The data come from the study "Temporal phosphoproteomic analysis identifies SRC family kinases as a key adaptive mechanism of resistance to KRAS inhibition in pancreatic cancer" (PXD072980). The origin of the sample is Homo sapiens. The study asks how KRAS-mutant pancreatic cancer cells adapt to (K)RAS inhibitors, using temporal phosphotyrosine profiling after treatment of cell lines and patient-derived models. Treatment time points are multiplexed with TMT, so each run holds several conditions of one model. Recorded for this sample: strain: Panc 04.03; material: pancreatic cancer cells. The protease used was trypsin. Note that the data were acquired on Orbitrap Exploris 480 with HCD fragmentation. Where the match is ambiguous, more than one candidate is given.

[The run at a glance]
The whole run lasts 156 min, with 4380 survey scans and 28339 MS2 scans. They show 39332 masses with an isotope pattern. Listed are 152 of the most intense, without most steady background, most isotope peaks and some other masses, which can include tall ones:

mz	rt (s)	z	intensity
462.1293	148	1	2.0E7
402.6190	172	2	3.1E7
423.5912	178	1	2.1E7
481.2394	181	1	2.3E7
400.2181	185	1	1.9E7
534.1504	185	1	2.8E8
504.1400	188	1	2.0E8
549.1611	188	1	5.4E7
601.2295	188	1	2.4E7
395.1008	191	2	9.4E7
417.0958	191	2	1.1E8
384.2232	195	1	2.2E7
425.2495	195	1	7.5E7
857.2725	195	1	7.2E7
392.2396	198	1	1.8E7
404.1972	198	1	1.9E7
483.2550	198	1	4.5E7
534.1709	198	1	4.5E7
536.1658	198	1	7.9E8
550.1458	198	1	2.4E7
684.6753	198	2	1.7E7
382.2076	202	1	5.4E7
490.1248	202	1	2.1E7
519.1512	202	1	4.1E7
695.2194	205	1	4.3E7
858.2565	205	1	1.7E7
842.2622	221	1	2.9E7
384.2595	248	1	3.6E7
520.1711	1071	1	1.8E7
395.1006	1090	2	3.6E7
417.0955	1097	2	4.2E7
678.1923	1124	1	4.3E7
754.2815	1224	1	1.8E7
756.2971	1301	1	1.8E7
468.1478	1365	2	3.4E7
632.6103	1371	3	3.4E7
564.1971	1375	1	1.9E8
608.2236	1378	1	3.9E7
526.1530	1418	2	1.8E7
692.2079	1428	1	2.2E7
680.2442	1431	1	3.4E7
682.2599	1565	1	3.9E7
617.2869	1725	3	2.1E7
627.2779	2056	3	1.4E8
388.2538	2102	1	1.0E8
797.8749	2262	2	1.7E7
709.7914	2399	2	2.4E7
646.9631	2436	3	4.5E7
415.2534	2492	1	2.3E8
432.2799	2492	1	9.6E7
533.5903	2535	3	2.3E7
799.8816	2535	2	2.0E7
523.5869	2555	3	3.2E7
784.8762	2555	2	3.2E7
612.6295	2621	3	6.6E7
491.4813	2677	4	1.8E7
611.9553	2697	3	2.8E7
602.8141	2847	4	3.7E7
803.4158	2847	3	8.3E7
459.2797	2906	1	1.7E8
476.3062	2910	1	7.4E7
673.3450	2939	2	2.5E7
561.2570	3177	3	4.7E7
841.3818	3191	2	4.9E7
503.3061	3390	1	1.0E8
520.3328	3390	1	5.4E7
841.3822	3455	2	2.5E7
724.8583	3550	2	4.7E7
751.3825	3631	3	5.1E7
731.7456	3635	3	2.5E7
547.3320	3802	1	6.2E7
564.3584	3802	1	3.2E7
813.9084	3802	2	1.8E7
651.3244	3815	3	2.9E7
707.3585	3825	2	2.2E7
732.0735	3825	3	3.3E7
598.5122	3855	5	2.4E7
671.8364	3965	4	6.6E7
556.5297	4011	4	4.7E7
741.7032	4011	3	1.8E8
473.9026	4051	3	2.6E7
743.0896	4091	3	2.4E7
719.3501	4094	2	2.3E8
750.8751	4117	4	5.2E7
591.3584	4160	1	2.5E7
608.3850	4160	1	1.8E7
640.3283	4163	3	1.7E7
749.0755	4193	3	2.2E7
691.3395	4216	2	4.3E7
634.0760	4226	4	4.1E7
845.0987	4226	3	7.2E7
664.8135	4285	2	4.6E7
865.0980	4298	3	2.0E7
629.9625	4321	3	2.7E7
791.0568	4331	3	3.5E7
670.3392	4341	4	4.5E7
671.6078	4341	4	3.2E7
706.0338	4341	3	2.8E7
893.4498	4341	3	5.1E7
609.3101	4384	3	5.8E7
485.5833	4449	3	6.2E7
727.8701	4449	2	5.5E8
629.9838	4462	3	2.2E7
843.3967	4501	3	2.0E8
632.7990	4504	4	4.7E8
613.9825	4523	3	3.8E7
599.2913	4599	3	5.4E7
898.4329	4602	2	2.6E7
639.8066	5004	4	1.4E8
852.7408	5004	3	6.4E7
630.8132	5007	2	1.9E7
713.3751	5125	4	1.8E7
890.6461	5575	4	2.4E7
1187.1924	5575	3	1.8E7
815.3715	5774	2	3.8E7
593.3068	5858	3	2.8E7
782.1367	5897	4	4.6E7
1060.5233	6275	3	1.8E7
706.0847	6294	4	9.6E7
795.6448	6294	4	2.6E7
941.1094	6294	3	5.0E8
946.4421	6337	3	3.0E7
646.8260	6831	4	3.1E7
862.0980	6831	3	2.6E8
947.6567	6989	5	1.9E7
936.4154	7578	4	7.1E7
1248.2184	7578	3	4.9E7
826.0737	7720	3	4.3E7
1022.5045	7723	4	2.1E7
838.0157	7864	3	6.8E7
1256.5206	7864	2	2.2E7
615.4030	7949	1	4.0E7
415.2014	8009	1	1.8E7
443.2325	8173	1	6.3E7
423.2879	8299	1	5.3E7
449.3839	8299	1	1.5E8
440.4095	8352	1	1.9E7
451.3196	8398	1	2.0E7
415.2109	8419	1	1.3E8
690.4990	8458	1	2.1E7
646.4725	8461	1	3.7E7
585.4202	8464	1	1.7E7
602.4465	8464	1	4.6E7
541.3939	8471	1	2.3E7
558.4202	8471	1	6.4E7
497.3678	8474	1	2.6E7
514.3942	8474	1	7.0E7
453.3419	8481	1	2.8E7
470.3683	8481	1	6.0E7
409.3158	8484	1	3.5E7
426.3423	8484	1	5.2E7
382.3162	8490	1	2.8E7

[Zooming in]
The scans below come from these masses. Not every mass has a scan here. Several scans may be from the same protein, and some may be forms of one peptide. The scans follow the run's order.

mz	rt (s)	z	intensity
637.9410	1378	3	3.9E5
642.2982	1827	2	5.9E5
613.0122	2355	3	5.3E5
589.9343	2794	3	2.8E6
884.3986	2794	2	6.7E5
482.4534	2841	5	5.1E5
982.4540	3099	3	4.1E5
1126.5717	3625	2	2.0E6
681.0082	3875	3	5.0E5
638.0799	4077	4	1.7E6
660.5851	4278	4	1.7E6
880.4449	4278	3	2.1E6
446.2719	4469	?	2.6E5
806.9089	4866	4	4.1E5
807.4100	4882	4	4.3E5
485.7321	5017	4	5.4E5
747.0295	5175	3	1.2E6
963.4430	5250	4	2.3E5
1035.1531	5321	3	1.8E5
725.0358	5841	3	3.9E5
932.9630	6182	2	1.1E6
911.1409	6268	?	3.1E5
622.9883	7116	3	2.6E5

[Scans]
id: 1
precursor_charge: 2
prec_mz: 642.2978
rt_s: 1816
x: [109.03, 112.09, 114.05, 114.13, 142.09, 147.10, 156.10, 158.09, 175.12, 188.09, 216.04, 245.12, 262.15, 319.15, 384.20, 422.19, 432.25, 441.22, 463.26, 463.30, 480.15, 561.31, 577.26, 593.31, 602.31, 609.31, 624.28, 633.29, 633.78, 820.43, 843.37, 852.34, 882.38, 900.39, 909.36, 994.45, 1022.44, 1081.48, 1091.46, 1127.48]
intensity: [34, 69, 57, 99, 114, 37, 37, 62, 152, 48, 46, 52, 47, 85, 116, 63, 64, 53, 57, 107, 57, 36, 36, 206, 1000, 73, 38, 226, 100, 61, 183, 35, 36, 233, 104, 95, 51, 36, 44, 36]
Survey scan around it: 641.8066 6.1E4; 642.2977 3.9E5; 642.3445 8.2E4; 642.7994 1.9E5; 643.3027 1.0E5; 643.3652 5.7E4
Candidate: [+42.0106]-ANRGPAY[+79.9663]GLSR
Confidence: almost certain
Source protein: Transgelin-2 (TAGLN2, P37802)
Peak labels: 112.09 (imm R-NH3), 114.05 (b1), 158.09 (y1-NH3), 175.12 (y1), 216.04 (imm Y(ph)), 245.12 (y2-NH3), 262.15 (y2), 384.20 (b3), 422.19 (y7++), 432.25 (y4), 441.22 (b4), 577.26 (y10-NH3++), 593.31 (parent-H3PO4++), 609.31 (b6), 633.29 (parent-H2O++), 633.78 (parent-NH3++), 843.37 (y7), 852.34 (b7), 882.38 (y8-H2O), 900.39 (y8), 909.36 (b8), 994.45 (a9), 1022.44 (b9), 1091.46 (b10-H2O)

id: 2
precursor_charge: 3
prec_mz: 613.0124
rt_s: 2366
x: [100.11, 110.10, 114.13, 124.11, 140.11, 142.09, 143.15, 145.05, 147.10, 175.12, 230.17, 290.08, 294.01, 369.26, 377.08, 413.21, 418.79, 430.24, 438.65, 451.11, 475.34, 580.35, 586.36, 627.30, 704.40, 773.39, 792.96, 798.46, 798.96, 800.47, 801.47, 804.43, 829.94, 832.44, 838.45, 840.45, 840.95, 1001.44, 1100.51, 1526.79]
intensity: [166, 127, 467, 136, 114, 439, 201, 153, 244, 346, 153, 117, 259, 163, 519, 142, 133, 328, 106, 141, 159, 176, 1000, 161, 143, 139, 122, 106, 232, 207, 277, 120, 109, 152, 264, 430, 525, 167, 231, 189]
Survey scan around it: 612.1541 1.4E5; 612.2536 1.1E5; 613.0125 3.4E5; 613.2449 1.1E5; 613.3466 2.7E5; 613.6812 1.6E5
Candidate: [+304.2071]-K[+304.2071]VIY[+79.9663]SQPSAR
Confidence: almost certain
Source protein: Junctional adhesion molecule A (F11R, Q9Y624)
Peak labels: 175.12 (y1), 369.26 (b1++), 413.21 (y4-NH3), 418.79 (b2++), 430.24 (y4), 475.34 (b3++), 580.35 (parent-H3PO4+++), 704.40 (b6++), 1001.44 (y8), 1100.51 (y9)

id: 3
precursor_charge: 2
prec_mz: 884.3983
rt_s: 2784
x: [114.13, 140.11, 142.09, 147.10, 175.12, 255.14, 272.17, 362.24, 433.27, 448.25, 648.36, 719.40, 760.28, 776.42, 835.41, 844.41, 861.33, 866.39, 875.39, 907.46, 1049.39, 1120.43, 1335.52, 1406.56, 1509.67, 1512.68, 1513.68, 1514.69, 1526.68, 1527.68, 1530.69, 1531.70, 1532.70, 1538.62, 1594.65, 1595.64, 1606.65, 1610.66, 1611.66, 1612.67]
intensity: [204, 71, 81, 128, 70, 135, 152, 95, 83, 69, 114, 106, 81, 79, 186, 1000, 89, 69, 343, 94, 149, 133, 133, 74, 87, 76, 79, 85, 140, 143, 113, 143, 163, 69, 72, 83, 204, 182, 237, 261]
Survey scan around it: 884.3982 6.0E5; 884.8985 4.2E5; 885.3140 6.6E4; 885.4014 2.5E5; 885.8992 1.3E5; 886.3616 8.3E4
Candidate: [+304.2071]-GASQAGMTGY[+79.9663]GMPR
Confidence: almost certain
Source protein: Transgelin-2 (TAGLN2, P37802) (or a close relative)
Peak labels: 175.12 (y1), 255.14 (y2-NH3), 272.17 (y2), 362.24 (b1), 433.27 (b2), 648.36 (b4), 719.40 (b5), 760.28 (y6), 776.42 (b6), 835.41 (parent-H3PO4++), 861.33 (y7), 875.39 (parent-H2O++), 907.46 (b7), 1049.39 (y9), 1120.43 (y10), 1335.52 (y12), 1406.56 (y13)

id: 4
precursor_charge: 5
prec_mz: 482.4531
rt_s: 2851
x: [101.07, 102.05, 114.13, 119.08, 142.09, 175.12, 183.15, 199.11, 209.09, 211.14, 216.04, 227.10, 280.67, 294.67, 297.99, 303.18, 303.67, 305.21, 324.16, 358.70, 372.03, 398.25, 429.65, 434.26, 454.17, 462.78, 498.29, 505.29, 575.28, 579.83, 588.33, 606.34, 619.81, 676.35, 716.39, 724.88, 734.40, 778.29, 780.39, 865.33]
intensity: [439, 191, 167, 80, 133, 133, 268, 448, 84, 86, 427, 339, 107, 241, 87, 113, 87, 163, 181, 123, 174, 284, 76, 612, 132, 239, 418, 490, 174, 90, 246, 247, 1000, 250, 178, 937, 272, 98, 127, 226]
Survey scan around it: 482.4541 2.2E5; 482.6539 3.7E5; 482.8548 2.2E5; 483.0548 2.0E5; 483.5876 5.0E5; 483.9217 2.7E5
Candidate: [+304.2071]-EATQPEPIY[+79.9663]AESTK[+304.2071]R
Confidence: almost certain
Source protein: Inactive tyrosine-protein kinase PRAG1 (PRAG1, Q86YV5)
Peak labels: 101.07 (imm Q), 102.05 (imm E), 175.12 (y1), 183.15 (int(PI-CO)), 199.11 (int(PE-CO)), 209.09 (int(PE-H2O)), 211.14 (int(PI)), 216.04 (imm Y(ph)), 227.10 (int(PE)), 305.21 (cleaved tag), 324.16 (int(PEP)), 398.25 (y4++), 434.26 (b1), 454.17 (int(PIY[+79.9663])), 462.78 (y5++), 498.29 (y6++), 505.29 (b2), 588.33 (b3-H2O), 606.34 (b3), 619.81 (y7++), 676.35 (y8++), 716.39 (b4-H2O), 724.88 (y9++), 734.40 (b4), 780.39 (y10-H2O++)

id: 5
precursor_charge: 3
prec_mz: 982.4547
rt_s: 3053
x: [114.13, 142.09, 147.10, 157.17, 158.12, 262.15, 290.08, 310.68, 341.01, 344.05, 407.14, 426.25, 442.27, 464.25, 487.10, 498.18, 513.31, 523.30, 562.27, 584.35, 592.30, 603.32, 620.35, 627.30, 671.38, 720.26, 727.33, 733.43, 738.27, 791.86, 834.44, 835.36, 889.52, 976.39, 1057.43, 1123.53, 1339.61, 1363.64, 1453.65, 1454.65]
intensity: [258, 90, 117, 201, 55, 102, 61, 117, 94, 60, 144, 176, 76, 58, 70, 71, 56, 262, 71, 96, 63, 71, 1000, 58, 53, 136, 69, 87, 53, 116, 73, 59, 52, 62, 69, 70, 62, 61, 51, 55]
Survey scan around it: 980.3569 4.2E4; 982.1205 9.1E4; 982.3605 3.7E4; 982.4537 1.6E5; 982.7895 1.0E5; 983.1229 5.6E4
Candidate: [+304.2071]-HAASYSSDSENQGSY[+79.9663]SGVIPPPPGR isolated at M+1
Confidence: highly likely
Also possible: [+304.2071]-HAASYSSDSENQGSYS[+79.9663]GVIPPPPGR isolated at M+1 [less likely]; [+304.2071]-HAASYSSDSENQGS[+79.9663]YSGVIPPPPGR isolated at M+1 [less likely]
Same sequence; the site is what is uncertain.
Source protein: RalBP1-associated Eps domain-containing protein 1 (REPS1, Q96D71)
Peak labels, taking the likeliest candidate: 262.15 (y5++), 310.68 (y6++), 426.25 (y4), 442.27 (b1), 513.31 (b2), 523.30 (y5), 562.27 (b8++), 584.35 (b3), 603.32 (y6-NH3), 620.35 (y6), 671.38 (b4), 727.33 (b11++), 733.43 (y7), 834.44 (b5), 889.52 (y9), 976.39 (b15-NH3++), 1123.53 (b8), 1339.61 (b10), 1363.64 (y13), 1453.65 (b11), 1454.65 (b11 13C)

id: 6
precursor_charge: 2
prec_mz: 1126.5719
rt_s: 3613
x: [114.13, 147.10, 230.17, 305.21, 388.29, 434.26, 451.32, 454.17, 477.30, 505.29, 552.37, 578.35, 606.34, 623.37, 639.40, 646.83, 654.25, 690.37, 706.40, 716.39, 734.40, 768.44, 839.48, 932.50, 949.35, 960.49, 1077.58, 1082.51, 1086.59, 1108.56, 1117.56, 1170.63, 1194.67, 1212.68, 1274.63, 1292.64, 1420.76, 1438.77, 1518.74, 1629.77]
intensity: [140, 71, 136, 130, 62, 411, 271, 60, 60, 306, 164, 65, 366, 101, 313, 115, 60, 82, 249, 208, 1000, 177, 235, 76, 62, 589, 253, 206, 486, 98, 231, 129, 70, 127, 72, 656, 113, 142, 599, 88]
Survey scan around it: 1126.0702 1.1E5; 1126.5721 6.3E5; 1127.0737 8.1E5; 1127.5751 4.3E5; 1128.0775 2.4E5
Compared with scan 4, this peptide measures about 156.10 Da lighter. Recurring here: that scan's b1, b2, b3 and b4. Moved by the same mass, divided by the ion's charge: scan 4's y9++ to 646.83 (y8++ here).
Candidate: [+304.2071]-EATQPEPIY[+79.9663]AESTK[+304.2071]
Confidence: almost certain
Source protein: Inactive tyrosine-protein kinase PRAG1 (PRAG1, Q86YV5)
Peak labels: 305.21 (cleaved tag), 434.26 (b1), 451.32 (y1), 454.17 (int(PIY[+79.9663])), 477.30 (a2), 505.29 (b2), 552.37 (y2), 578.35 (a3), 606.34 (b3), 639.40 (y3), 646.83 (y8++), 654.25 (int(PIY[+79.9663]AE)), 706.40 (a4), 716.39 (b4-H2O), 734.40 (b4), 768.44 (y4), 839.48 (y5), 932.50 (a6), 960.49 (b6), 1077.58 (parent-H3PO4++), 1082.51 (y6), 1117.56 (parent-H2O++), 1170.63 (b8), 1274.63 (y8-H2O), 1292.64 (y8), 1518.74 (y10), 1629.77 (y11-NH3)

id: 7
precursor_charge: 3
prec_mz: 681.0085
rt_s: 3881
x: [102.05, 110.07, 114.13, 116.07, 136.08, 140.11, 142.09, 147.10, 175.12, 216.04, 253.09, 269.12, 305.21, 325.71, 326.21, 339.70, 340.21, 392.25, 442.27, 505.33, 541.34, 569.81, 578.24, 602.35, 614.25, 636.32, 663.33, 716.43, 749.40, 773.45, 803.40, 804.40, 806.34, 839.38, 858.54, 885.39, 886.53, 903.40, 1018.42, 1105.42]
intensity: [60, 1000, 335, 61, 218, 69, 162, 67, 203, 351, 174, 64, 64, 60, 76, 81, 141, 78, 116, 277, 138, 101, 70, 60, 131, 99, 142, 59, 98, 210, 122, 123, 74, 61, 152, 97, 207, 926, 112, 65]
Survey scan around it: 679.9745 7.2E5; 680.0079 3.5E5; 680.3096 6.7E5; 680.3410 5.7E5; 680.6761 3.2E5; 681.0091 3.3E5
Candidate: [+304.2071]-SIPNGLHDPSSTY[+79.9663]IR
Confidence: almost certain
Source protein: Coiled-coil domain-containing protein 85C (CCDC85C, A6NKD9)
Peak labels: 110.07 (imm H), 136.08 (imm Y), 175.12 (y1), 216.04 (imm Y(ph)), 253.09 (int(HD)), 269.12 (int(PNG)), 305.21 (cleaved tag), 392.25 (b1), 505.33 (b2), 569.81 (b8++), 578.24 (y9++), 716.43 (b4), 773.45 (b5), 806.34 (y6), 858.54 (a6), 885.39 (y7-H2O), 886.53 (b6), 903.40 (y7), 1018.42 (y8)

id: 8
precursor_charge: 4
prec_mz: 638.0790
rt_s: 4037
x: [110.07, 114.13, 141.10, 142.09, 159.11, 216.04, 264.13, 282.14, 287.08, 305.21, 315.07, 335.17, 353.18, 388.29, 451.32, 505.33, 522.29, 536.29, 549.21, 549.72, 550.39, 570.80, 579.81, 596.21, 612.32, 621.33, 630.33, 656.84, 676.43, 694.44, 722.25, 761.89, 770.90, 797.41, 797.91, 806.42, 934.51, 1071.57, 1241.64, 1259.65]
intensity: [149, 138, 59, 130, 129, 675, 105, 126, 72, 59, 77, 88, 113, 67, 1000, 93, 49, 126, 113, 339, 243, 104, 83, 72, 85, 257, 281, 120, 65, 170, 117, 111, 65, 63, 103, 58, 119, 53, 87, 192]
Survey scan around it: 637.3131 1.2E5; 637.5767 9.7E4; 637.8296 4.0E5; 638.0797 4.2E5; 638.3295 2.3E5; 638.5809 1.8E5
Candidate: [+304.2071]-YMRNPSSSVPPPS[+79.9663]AGSVK[+304.2071]
Confidence: about even
Also possible: [+304.2071]-Y[+79.9663]MRNPSSSVPPPSAGSVK[+304.2071] [less likely]; [+304.2071]-YMRNPSSS[+79.9663]VPPPSAGSVK[+304.2071] [less likely]
Same sequence; the site is what is uncertain.
Source protein: LIM domain only protein 7 (LMO7, Q8WWI1), if the peptide is right
Peak labels, taking the likeliest candidate: 305.21 (cleaved tag), 451.32 (y1), 550.39 (y2), 612.32 (y9++), 676.43 (y4-H2O), 694.44 (y4)

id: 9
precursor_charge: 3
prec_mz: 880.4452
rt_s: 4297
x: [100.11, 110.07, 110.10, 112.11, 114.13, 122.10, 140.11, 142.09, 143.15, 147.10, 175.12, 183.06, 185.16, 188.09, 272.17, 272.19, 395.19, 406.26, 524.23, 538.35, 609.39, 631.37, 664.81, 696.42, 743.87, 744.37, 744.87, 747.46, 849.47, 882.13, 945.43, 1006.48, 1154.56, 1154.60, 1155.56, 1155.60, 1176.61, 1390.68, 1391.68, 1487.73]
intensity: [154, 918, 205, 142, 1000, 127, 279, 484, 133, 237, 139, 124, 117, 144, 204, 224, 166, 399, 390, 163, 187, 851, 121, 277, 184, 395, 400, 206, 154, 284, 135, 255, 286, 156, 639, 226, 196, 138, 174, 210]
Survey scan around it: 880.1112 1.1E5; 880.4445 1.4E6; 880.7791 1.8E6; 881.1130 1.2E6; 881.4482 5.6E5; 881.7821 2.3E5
Candidate: [+304.2071]-TPQPPAEEPPHPLTY[+79.9663]SQLPR
Confidence: highly likely
Source protein: Caskin-2 (CASKIN2, Q8WXE0)
Peak labels: 110.07 (imm H), 175.12 (y1), 272.17 (y2), 395.19 (int(PPAE)), 406.26 (b1), 524.23 (int(PPAEE)), 631.37 (b3), 1154.56 (y9), 1154.60 (b8)

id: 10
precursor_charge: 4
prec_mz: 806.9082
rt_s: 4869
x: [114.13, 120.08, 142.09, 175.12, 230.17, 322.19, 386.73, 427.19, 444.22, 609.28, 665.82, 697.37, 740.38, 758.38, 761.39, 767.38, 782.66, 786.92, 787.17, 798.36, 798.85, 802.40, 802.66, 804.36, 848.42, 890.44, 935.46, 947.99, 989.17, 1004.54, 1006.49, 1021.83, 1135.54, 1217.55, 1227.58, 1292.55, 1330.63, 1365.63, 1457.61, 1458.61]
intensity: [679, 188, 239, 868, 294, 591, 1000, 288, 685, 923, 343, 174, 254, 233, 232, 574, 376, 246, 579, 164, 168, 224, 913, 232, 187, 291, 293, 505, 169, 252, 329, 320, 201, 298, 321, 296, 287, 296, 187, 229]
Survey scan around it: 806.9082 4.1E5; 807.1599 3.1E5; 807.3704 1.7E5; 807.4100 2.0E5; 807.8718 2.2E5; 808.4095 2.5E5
Candidate: [+304.2071]-RPVDSY[+79.9663]DIPK[+304.2071]TEEASSGFLPGDR
Confidence: almost certain
Source protein: LIM domain only protein 7 (LMO7, Q8WWI1)
Peak labels: 120.08 (imm F), 175.12 (y1), 386.73 (b4++), 427.19 (y4-NH3), 444.22 (y4), 609.28 (b7++), 665.82 (b8++), 697.37 (b12+++), 740.38 (b13+++), 761.39 (y7), 802.40 (parent-H2O++++), 802.66 (parent-NH3++++), 848.42 (y8), 935.46 (y9), 947.99 (y15++), 1004.54 (y16++), 1006.49 (y10), 1135.54 (y11), 1217.55 (b7), 1330.63 (b8), 1365.63 (y13)

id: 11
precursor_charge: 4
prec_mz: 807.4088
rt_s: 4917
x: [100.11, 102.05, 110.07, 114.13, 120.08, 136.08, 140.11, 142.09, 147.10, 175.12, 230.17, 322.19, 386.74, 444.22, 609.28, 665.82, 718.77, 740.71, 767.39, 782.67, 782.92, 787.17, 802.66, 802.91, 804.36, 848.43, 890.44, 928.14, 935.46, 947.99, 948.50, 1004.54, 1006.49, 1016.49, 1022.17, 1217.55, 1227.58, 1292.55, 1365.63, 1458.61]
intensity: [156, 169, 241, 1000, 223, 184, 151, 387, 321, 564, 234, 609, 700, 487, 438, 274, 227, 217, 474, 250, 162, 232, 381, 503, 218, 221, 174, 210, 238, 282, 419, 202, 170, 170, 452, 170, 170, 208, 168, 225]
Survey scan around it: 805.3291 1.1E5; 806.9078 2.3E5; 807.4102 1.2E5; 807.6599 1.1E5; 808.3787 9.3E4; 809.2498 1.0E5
Candidate: [+304.2071]-RPVDSY[+79.9663]DIPK[+304.2071]TEEASSGFLPGDR isolated at M+2
Confidence: highly likely
Source protein: LIM domain only protein 7 (LMO7, Q8WWI1)
Peak labels: 102.05 (imm E), 120.08 (imm F), 136.08 (imm Y), 175.12 (y1), 386.74 (b4++), 444.22 (y4), 609.28 (b7++), 665.82 (b8++), 802.66 (parent-NH3++++), 802.91 (parent-NH3++++ 13C), 848.43 (y8), 935.46 (y9), 947.99 (y15++), 948.50 (y15++ 13C), 1004.54 (y16++), 1006.49 (y10), 1217.55 (b7), 1365.63 (y13)

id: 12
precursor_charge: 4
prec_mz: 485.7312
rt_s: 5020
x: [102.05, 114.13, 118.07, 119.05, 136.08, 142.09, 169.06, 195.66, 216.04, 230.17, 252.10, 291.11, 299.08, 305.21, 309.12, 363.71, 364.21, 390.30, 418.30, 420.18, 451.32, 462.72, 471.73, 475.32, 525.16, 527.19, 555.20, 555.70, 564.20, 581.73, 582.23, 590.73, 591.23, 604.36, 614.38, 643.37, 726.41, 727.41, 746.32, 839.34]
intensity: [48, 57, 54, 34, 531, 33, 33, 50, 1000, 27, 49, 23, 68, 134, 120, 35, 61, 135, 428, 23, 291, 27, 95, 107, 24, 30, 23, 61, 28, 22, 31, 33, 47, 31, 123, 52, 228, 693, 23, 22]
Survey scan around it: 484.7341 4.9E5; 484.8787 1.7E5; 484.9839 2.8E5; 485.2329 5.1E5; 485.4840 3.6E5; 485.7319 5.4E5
Candidate: no reliable match

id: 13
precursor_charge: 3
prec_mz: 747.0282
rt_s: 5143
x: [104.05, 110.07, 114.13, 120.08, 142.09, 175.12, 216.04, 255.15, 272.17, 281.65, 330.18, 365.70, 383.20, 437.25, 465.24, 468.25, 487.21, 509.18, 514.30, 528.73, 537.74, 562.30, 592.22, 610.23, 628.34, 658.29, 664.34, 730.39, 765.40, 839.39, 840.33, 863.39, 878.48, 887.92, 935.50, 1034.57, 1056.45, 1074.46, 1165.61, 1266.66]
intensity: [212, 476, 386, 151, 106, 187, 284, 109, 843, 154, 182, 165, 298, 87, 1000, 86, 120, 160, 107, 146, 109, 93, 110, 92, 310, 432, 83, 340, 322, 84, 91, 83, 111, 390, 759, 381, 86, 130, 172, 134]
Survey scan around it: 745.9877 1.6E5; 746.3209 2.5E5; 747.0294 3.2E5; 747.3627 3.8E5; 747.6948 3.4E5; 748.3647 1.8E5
Candidate: [+304.2071]-C[+57.0215]PPAY[+79.9663]TMVGLHNLEPR
Confidence: almost certain
Source protein: Inactive tyrosine-protein kinase PRAG1 (PRAG1, Q86YV5)
Peak labels: 104.05 (imm M), 110.07 (imm H), 175.12 (y1), 216.04 (imm Y(ph)), 255.15 (y2-NH3), 272.17 (y2), 383.20 (y6++), 437.25 (a1), 465.24 (b1), 468.25 (y8++), 509.18 (int(PPAY[+79.9663])), 514.30 (y4), 562.30 (b2), 610.23 (int(PPAY[+79.9663]T)), 628.34 (y5), 730.39 (b4), 765.40 (y6), 839.39 (y14++), 863.39 (b12++), 878.48 (y7), 887.92 (y15++), 935.50 (y8), 1034.57 (y9), 1056.45 (b6-H2O), 1074.46 (b6), 1165.61 (y10), 1266.66 (y11)

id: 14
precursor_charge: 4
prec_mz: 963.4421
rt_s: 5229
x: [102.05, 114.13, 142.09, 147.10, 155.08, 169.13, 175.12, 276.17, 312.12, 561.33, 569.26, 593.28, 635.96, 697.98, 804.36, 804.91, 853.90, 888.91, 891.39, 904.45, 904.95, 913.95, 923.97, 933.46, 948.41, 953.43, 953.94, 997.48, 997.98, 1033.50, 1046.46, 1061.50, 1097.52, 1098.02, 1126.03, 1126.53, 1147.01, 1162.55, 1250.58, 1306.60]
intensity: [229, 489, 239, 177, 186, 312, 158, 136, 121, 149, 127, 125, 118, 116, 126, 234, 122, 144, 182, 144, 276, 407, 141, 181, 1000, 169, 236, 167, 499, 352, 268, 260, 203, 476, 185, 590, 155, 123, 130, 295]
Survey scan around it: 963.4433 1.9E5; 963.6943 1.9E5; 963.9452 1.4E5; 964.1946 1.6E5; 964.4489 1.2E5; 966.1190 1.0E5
Candidate: [+304.2071]-S[+79.9663]HSLSRPGPTEGDAEGEAEGPVGSTLGSY[+79.9663]ATLTR
Confidence: about even
Also possible: [+304.2071]-SHS[+79.9663]LSRPGPTEGDAEGEAEGPVGSTLGSY[+79.9663]ATLTR [less likely]; [+304.2071]-SHSLSRPGPT[+79.9663]EGDAEGEAEGPVGSTLGSY[+79.9663]ATLTR [less likely]; [+304.2071]-SHSLS[+79.9663]RPGPTEGDAEGEAEGPVGSTLGSY[+79.9663]ATLTR [less likely]
Same sequence; the site is what is uncertain.
Source protein: Caskin-2 (CASKIN2, Q8WXE0)
Peak labels, taking the likeliest candidate: 102.05 (imm E), 155.08 (int(PG)), 175.12 (y1), 276.17 (y2), 561.33 (y5), 569.26 (b13+++), 635.96 (b15+++), 697.98 (b17+++), 804.36 (y6), 888.91 (b14++), 891.39 (y7), 904.45 (b15-H3PO4++), 904.95 (b15-H3PO4++ 13C), 948.41 (y8), 953.43 (b15++), 953.94 (b15++ 13C), 997.48 (b17-H3PO4++), 1046.46 (b17++), 1061.50 (y9), 1097.52 (b19-H3PO4++), 1098.02 (b19-H3PO4++ 13C), 1126.03 (b20-H3PO4++), 1162.55 (y10), 1306.60 (y12)

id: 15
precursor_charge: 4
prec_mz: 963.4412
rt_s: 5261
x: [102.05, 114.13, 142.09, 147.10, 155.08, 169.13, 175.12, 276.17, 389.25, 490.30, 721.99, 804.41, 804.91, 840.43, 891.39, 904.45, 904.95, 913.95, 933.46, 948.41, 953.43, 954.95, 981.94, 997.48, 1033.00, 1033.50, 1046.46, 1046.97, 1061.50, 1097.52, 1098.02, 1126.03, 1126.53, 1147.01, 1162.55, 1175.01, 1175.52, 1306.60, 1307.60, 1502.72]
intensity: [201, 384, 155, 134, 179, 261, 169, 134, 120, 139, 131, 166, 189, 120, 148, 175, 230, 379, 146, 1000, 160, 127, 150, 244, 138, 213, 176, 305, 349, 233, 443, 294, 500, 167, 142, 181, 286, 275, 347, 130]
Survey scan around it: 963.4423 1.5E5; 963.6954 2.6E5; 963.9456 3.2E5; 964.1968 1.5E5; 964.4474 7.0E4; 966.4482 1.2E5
Candidate: [+304.2071]-S[+79.9663]HSLSRPGPTEGDAEGEAEGPVGSTLGSY[+79.9663]ATLTR
Confidence: about even
Also possible: [+304.2071]-SHS[+79.9663]LSRPGPTEGDAEGEAEGPVGSTLGSY[+79.9663]ATLTR [less likely]; [+304.2071]-SHSLSRPGPT[+79.9663]EGDAEGEAEGPVGSTLGSY[+79.9663]ATLTR [less likely]; [+304.2071]-SHSLS[+79.9663]RPGPTEGDAEGEAEGPVGSTLGSY[+79.9663]ATLTR [less likely]
Same sequence; the site is what is uncertain.
Source protein: Caskin-2 (CASKIN2, Q8WXE0)
Peak labels, taking the likeliest candidate: 102.05 (imm E), 155.08 (int(PG)), 175.12 (y1), 276.17 (y2), 389.25 (y3), 490.30 (y4), 804.41 (b13-H3PO4++), 804.91 (b13-H3PO4++ 13C), 891.39 (y7), 904.45 (b15-H3PO4++), 904.95 (b15-H3PO4++ 13C), 948.41 (y8), 953.43 (b15++), 981.94 (b16++), 997.48 (b17-H3PO4++), 1033.00 (b18-H3PO4++), 1033.50 (b18-H3PO4++ 13C), 1046.46 (b17++), 1046.97 (b17++ 13C), 1061.50 (y9), 1097.52 (b19-H3PO4++), 1098.02 (b19-H3PO4++ 13C), 1126.03 (b20-H3PO4++), 1126.53 (b20-H3PO4++ 13C), 1162.55 (y10), 1175.01 (b20++), 1175.52 (b20++ 13C), 1306.60 (y12), 1307.60 (y12 13C), 1502.72 (y14)

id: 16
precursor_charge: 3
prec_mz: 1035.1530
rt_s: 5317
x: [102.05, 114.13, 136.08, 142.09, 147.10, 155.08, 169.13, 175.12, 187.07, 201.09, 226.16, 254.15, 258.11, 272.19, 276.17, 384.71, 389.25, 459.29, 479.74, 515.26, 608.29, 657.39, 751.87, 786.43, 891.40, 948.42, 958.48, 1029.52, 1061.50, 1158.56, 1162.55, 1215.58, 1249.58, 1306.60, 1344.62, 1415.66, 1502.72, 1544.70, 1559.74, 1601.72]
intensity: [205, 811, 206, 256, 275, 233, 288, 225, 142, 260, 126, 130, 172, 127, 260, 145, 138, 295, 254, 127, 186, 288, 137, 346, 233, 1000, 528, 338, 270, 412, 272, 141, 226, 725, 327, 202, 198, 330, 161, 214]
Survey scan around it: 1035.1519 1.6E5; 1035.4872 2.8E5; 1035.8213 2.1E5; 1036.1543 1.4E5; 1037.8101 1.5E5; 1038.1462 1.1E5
Candidate: [+304.2071]-PGPTEGDAEGEAEGPVGSTLGSY[+79.9663]ATLTR
Confidence: almost certain
Source protein: Caskin-2 (CASKIN2, Q8WXE0)
Peak labels: 102.05 (imm E), 136.08 (imm Y), 155.08 (int(GP)), 175.12 (y1), 187.07 (int(EG)), 201.09 (int(AE)), 254.15 (int(GPV)), 258.11 (int(AEG)), 276.17 (y2), 389.25 (y3), 459.29 (b2), 657.39 (b4), 751.87 (y14++), 786.43 (b5), 891.40 (y7), 948.42 (y8), 958.48 (b7), 1029.52 (b8), 1061.50 (y9), 1158.56 (b9), 1162.55 (y10), 1215.58 (b10), 1249.58 (y11), 1306.60 (y12), 1344.62 (b11), 1415.66 (b12), 1502.72 (y14), 1544.70 (b13), 1559.74 (y15), 1601.72 (b14)

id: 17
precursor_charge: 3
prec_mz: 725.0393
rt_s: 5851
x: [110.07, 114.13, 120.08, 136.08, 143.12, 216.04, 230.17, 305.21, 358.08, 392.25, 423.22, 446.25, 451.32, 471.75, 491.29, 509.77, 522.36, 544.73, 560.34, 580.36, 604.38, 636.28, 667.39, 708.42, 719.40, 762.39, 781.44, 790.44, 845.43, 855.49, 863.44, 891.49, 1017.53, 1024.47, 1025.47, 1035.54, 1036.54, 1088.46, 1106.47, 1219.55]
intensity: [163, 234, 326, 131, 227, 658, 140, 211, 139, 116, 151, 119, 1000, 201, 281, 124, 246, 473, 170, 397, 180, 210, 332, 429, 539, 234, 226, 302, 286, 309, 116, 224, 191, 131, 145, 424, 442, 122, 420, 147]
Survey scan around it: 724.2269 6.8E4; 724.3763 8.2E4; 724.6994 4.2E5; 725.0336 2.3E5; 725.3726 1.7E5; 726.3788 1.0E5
Candidate: [+304.2071]-SPASDTY[+79.9663]IVFGEAK[+304.2071]
Confidence: almost certain
Source protein: Nascent polypeptide-associated complex subunit alpha (NACA, Q13765)
Peak labels: 120.08 (imm F), 136.08 (imm Y), 216.04 (imm Y(ph)), 305.21 (cleaved tag), 392.25 (b1), 451.32 (y1), 522.36 (y2), 560.34 (b3), 708.42 (y4), 762.39 (b5), 845.43 (b6-H2O), 855.49 (y5), 863.44 (b6), 1088.46 (b7-H2O), 1106.47 (b7), 1219.55 (b8)

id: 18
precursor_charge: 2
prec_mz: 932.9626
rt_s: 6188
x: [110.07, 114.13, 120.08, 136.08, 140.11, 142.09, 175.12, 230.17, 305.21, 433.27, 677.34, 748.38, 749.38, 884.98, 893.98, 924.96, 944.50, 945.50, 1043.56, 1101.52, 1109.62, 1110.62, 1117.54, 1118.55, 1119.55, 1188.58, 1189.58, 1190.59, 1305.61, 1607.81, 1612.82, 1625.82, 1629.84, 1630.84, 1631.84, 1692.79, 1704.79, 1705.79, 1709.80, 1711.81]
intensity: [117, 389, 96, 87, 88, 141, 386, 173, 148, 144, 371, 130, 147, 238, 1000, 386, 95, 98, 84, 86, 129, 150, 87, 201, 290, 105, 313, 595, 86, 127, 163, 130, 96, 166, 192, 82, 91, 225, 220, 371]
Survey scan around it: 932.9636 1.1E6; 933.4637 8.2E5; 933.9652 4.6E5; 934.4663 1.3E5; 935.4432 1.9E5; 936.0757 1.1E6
Candidate: [+304.2071]-QEDAPVVY[+79.9663]LGSFR
Confidence: almost certain
Source protein: Inactive tyrosine-protein kinase PRAG1 (PRAG1, Q86YV5)
Peak labels: 120.08 (imm F), 136.08 (imm Y), 175.12 (y1), 305.21 (cleaved tag), 433.27 (b1), 677.34 (b3), 748.38 (b4), 944.50 (b6), 945.50 (b6 13C), 1117.54 (y9), 1188.58 (y10)

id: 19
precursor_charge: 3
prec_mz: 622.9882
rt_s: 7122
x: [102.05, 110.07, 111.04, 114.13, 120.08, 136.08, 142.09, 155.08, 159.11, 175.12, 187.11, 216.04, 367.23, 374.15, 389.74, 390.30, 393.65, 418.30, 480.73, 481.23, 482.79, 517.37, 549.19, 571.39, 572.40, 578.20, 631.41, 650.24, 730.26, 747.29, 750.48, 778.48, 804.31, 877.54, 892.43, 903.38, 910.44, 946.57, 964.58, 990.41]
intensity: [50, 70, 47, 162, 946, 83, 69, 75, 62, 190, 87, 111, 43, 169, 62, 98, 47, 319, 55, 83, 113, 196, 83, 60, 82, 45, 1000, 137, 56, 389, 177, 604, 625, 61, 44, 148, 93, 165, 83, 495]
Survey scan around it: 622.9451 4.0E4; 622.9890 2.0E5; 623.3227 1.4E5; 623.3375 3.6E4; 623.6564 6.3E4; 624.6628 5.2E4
Candidate: [+304.2071]-IVNFVSVGPTY[+79.9663]MR
Confidence: almost certain
Source protein: Interleukin-4 receptor subunit alpha (IL4R, P24394)
Peak labels: 120.08 (imm F), 136.08 (imm Y), 155.08 (int(GP)), 159.11 (int(VS-CO)), 175.12 (y1), 187.11 (int(VS)), 216.04 (imm Y(ph)), 374.15 (y5++), 390.30 (a1), 393.65 (y6-H2O++), 418.30 (b1), 517.37 (b2), 549.19 (y3), 631.41 (b3), 650.24 (y4), 730.26 (y5-NH3), 747.29 (y5), 750.48 (a4), 778.48 (b4), 804.31 (y6), 877.54 (b5), 903.38 (y7), 946.57 (b6-H2O), 964.58 (b6), 990.41 (y8)

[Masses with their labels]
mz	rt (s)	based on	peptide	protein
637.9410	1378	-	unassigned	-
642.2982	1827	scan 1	[+42.0106]-ANRGPAY[+79.9663]GLSR	TAGLN2
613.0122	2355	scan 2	[+304.2071]-K[+304.2071]VIY[+79.9663]SQPSAR	F11R
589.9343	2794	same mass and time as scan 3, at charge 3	[+304.2071]-GASQAGMTGY[+79.9663]GMPR	TAGLN2 (or a close relative)
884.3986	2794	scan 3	[+304.2071]-GASQAGMTGY[+79.9663]GMPR	TAGLN2 (or a close relative)
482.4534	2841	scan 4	[+304.2071]-EATQPEPIY[+79.9663]AESTK[+304.2071]R	PRAG1
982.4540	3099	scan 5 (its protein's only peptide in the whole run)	[+304.2071]-HAASYSSDSENQGSY[+79.9663]SGVIPPPPGR isolated at M+1 (site uncertain)	REPS1 (rests on one peptide)
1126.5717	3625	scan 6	[+304.2071]-EATQPEPIY[+79.9663]AESTK[+304.2071]	PRAG1
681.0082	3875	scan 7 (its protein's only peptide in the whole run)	[+304.2071]-SIPNGLHDPSSTY[+79.9663]IR	CCDC85C (rests on one peptide)
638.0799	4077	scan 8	[+304.2071]-YMRNPSSSVPPPS[+79.9663]AGSVK[+304.2071] (only a guess)	LMO7, if the peptide is right
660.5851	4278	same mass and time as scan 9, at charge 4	[+304.2071]-TPQPPAEEPPHPLTY[+79.9663]SQLPR	CASKIN2
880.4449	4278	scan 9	[+304.2071]-TPQPPAEEPPHPLTY[+79.9663]SQLPR	CASKIN2
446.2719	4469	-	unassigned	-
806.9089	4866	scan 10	[+304.2071]-RPVDSY[+79.9663]DIPK[+304.2071]TEEASSGFLPGDR	LMO7
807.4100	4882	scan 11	[+304.2071]-RPVDSY[+79.9663]DIPK[+304.2071]TEEASSGFLPGDR isolated at M+2	LMO7
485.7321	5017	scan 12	unassigned	-
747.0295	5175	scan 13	[+304.2071]-C[+57.0215]PPAY[+79.9663]TMVGLHNLEPR	PRAG1
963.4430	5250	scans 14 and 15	[+304.2071]-S[+79.9663]HSLSRPGPTEGDAEGEAEGPVGSTLGSY[+79.9663]ATLTR (site uncertain)	CASKIN2
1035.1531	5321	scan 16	[+304.2071]-PGPTEGDAEGEAEGPVGSTLGSY[+79.9663]ATLTR	CASKIN2
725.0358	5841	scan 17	[+304.2071]-SPASDTY[+79.9663]IVFGEAK[+304.2071]	NACA
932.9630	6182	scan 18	[+304.2071]-QEDAPVVY[+79.9663]LGSFR	PRAG1
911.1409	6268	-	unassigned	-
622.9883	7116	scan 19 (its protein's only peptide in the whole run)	[+304.2071]-IVNFVSVGPTY[+79.9663]MR	IL4R (rests on one peptide)

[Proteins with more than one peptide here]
- Scans 1 and 3: 2 peptides of Transgelin-2 (TAGLN2, P37802). These scans cover residues 2-12 and 183-196 of its 199 residues. 1 of the peptides could also come from a close relative.
- Scans 4, 6, 13 and 18: 4 peptides of Inactive tyrosine-protein kinase PRAG1 (PRAG1, Q86YV5). These scans cover residues 125-137, 155-170 and 405-419 of its 1406 residues.
- Scans 9, 14, 15 and 16: 3 peptides of Caskin-2 (CASKIN2, Q8WXE0). These scans cover residues 370-389 and 798-831 of its 1202 residues.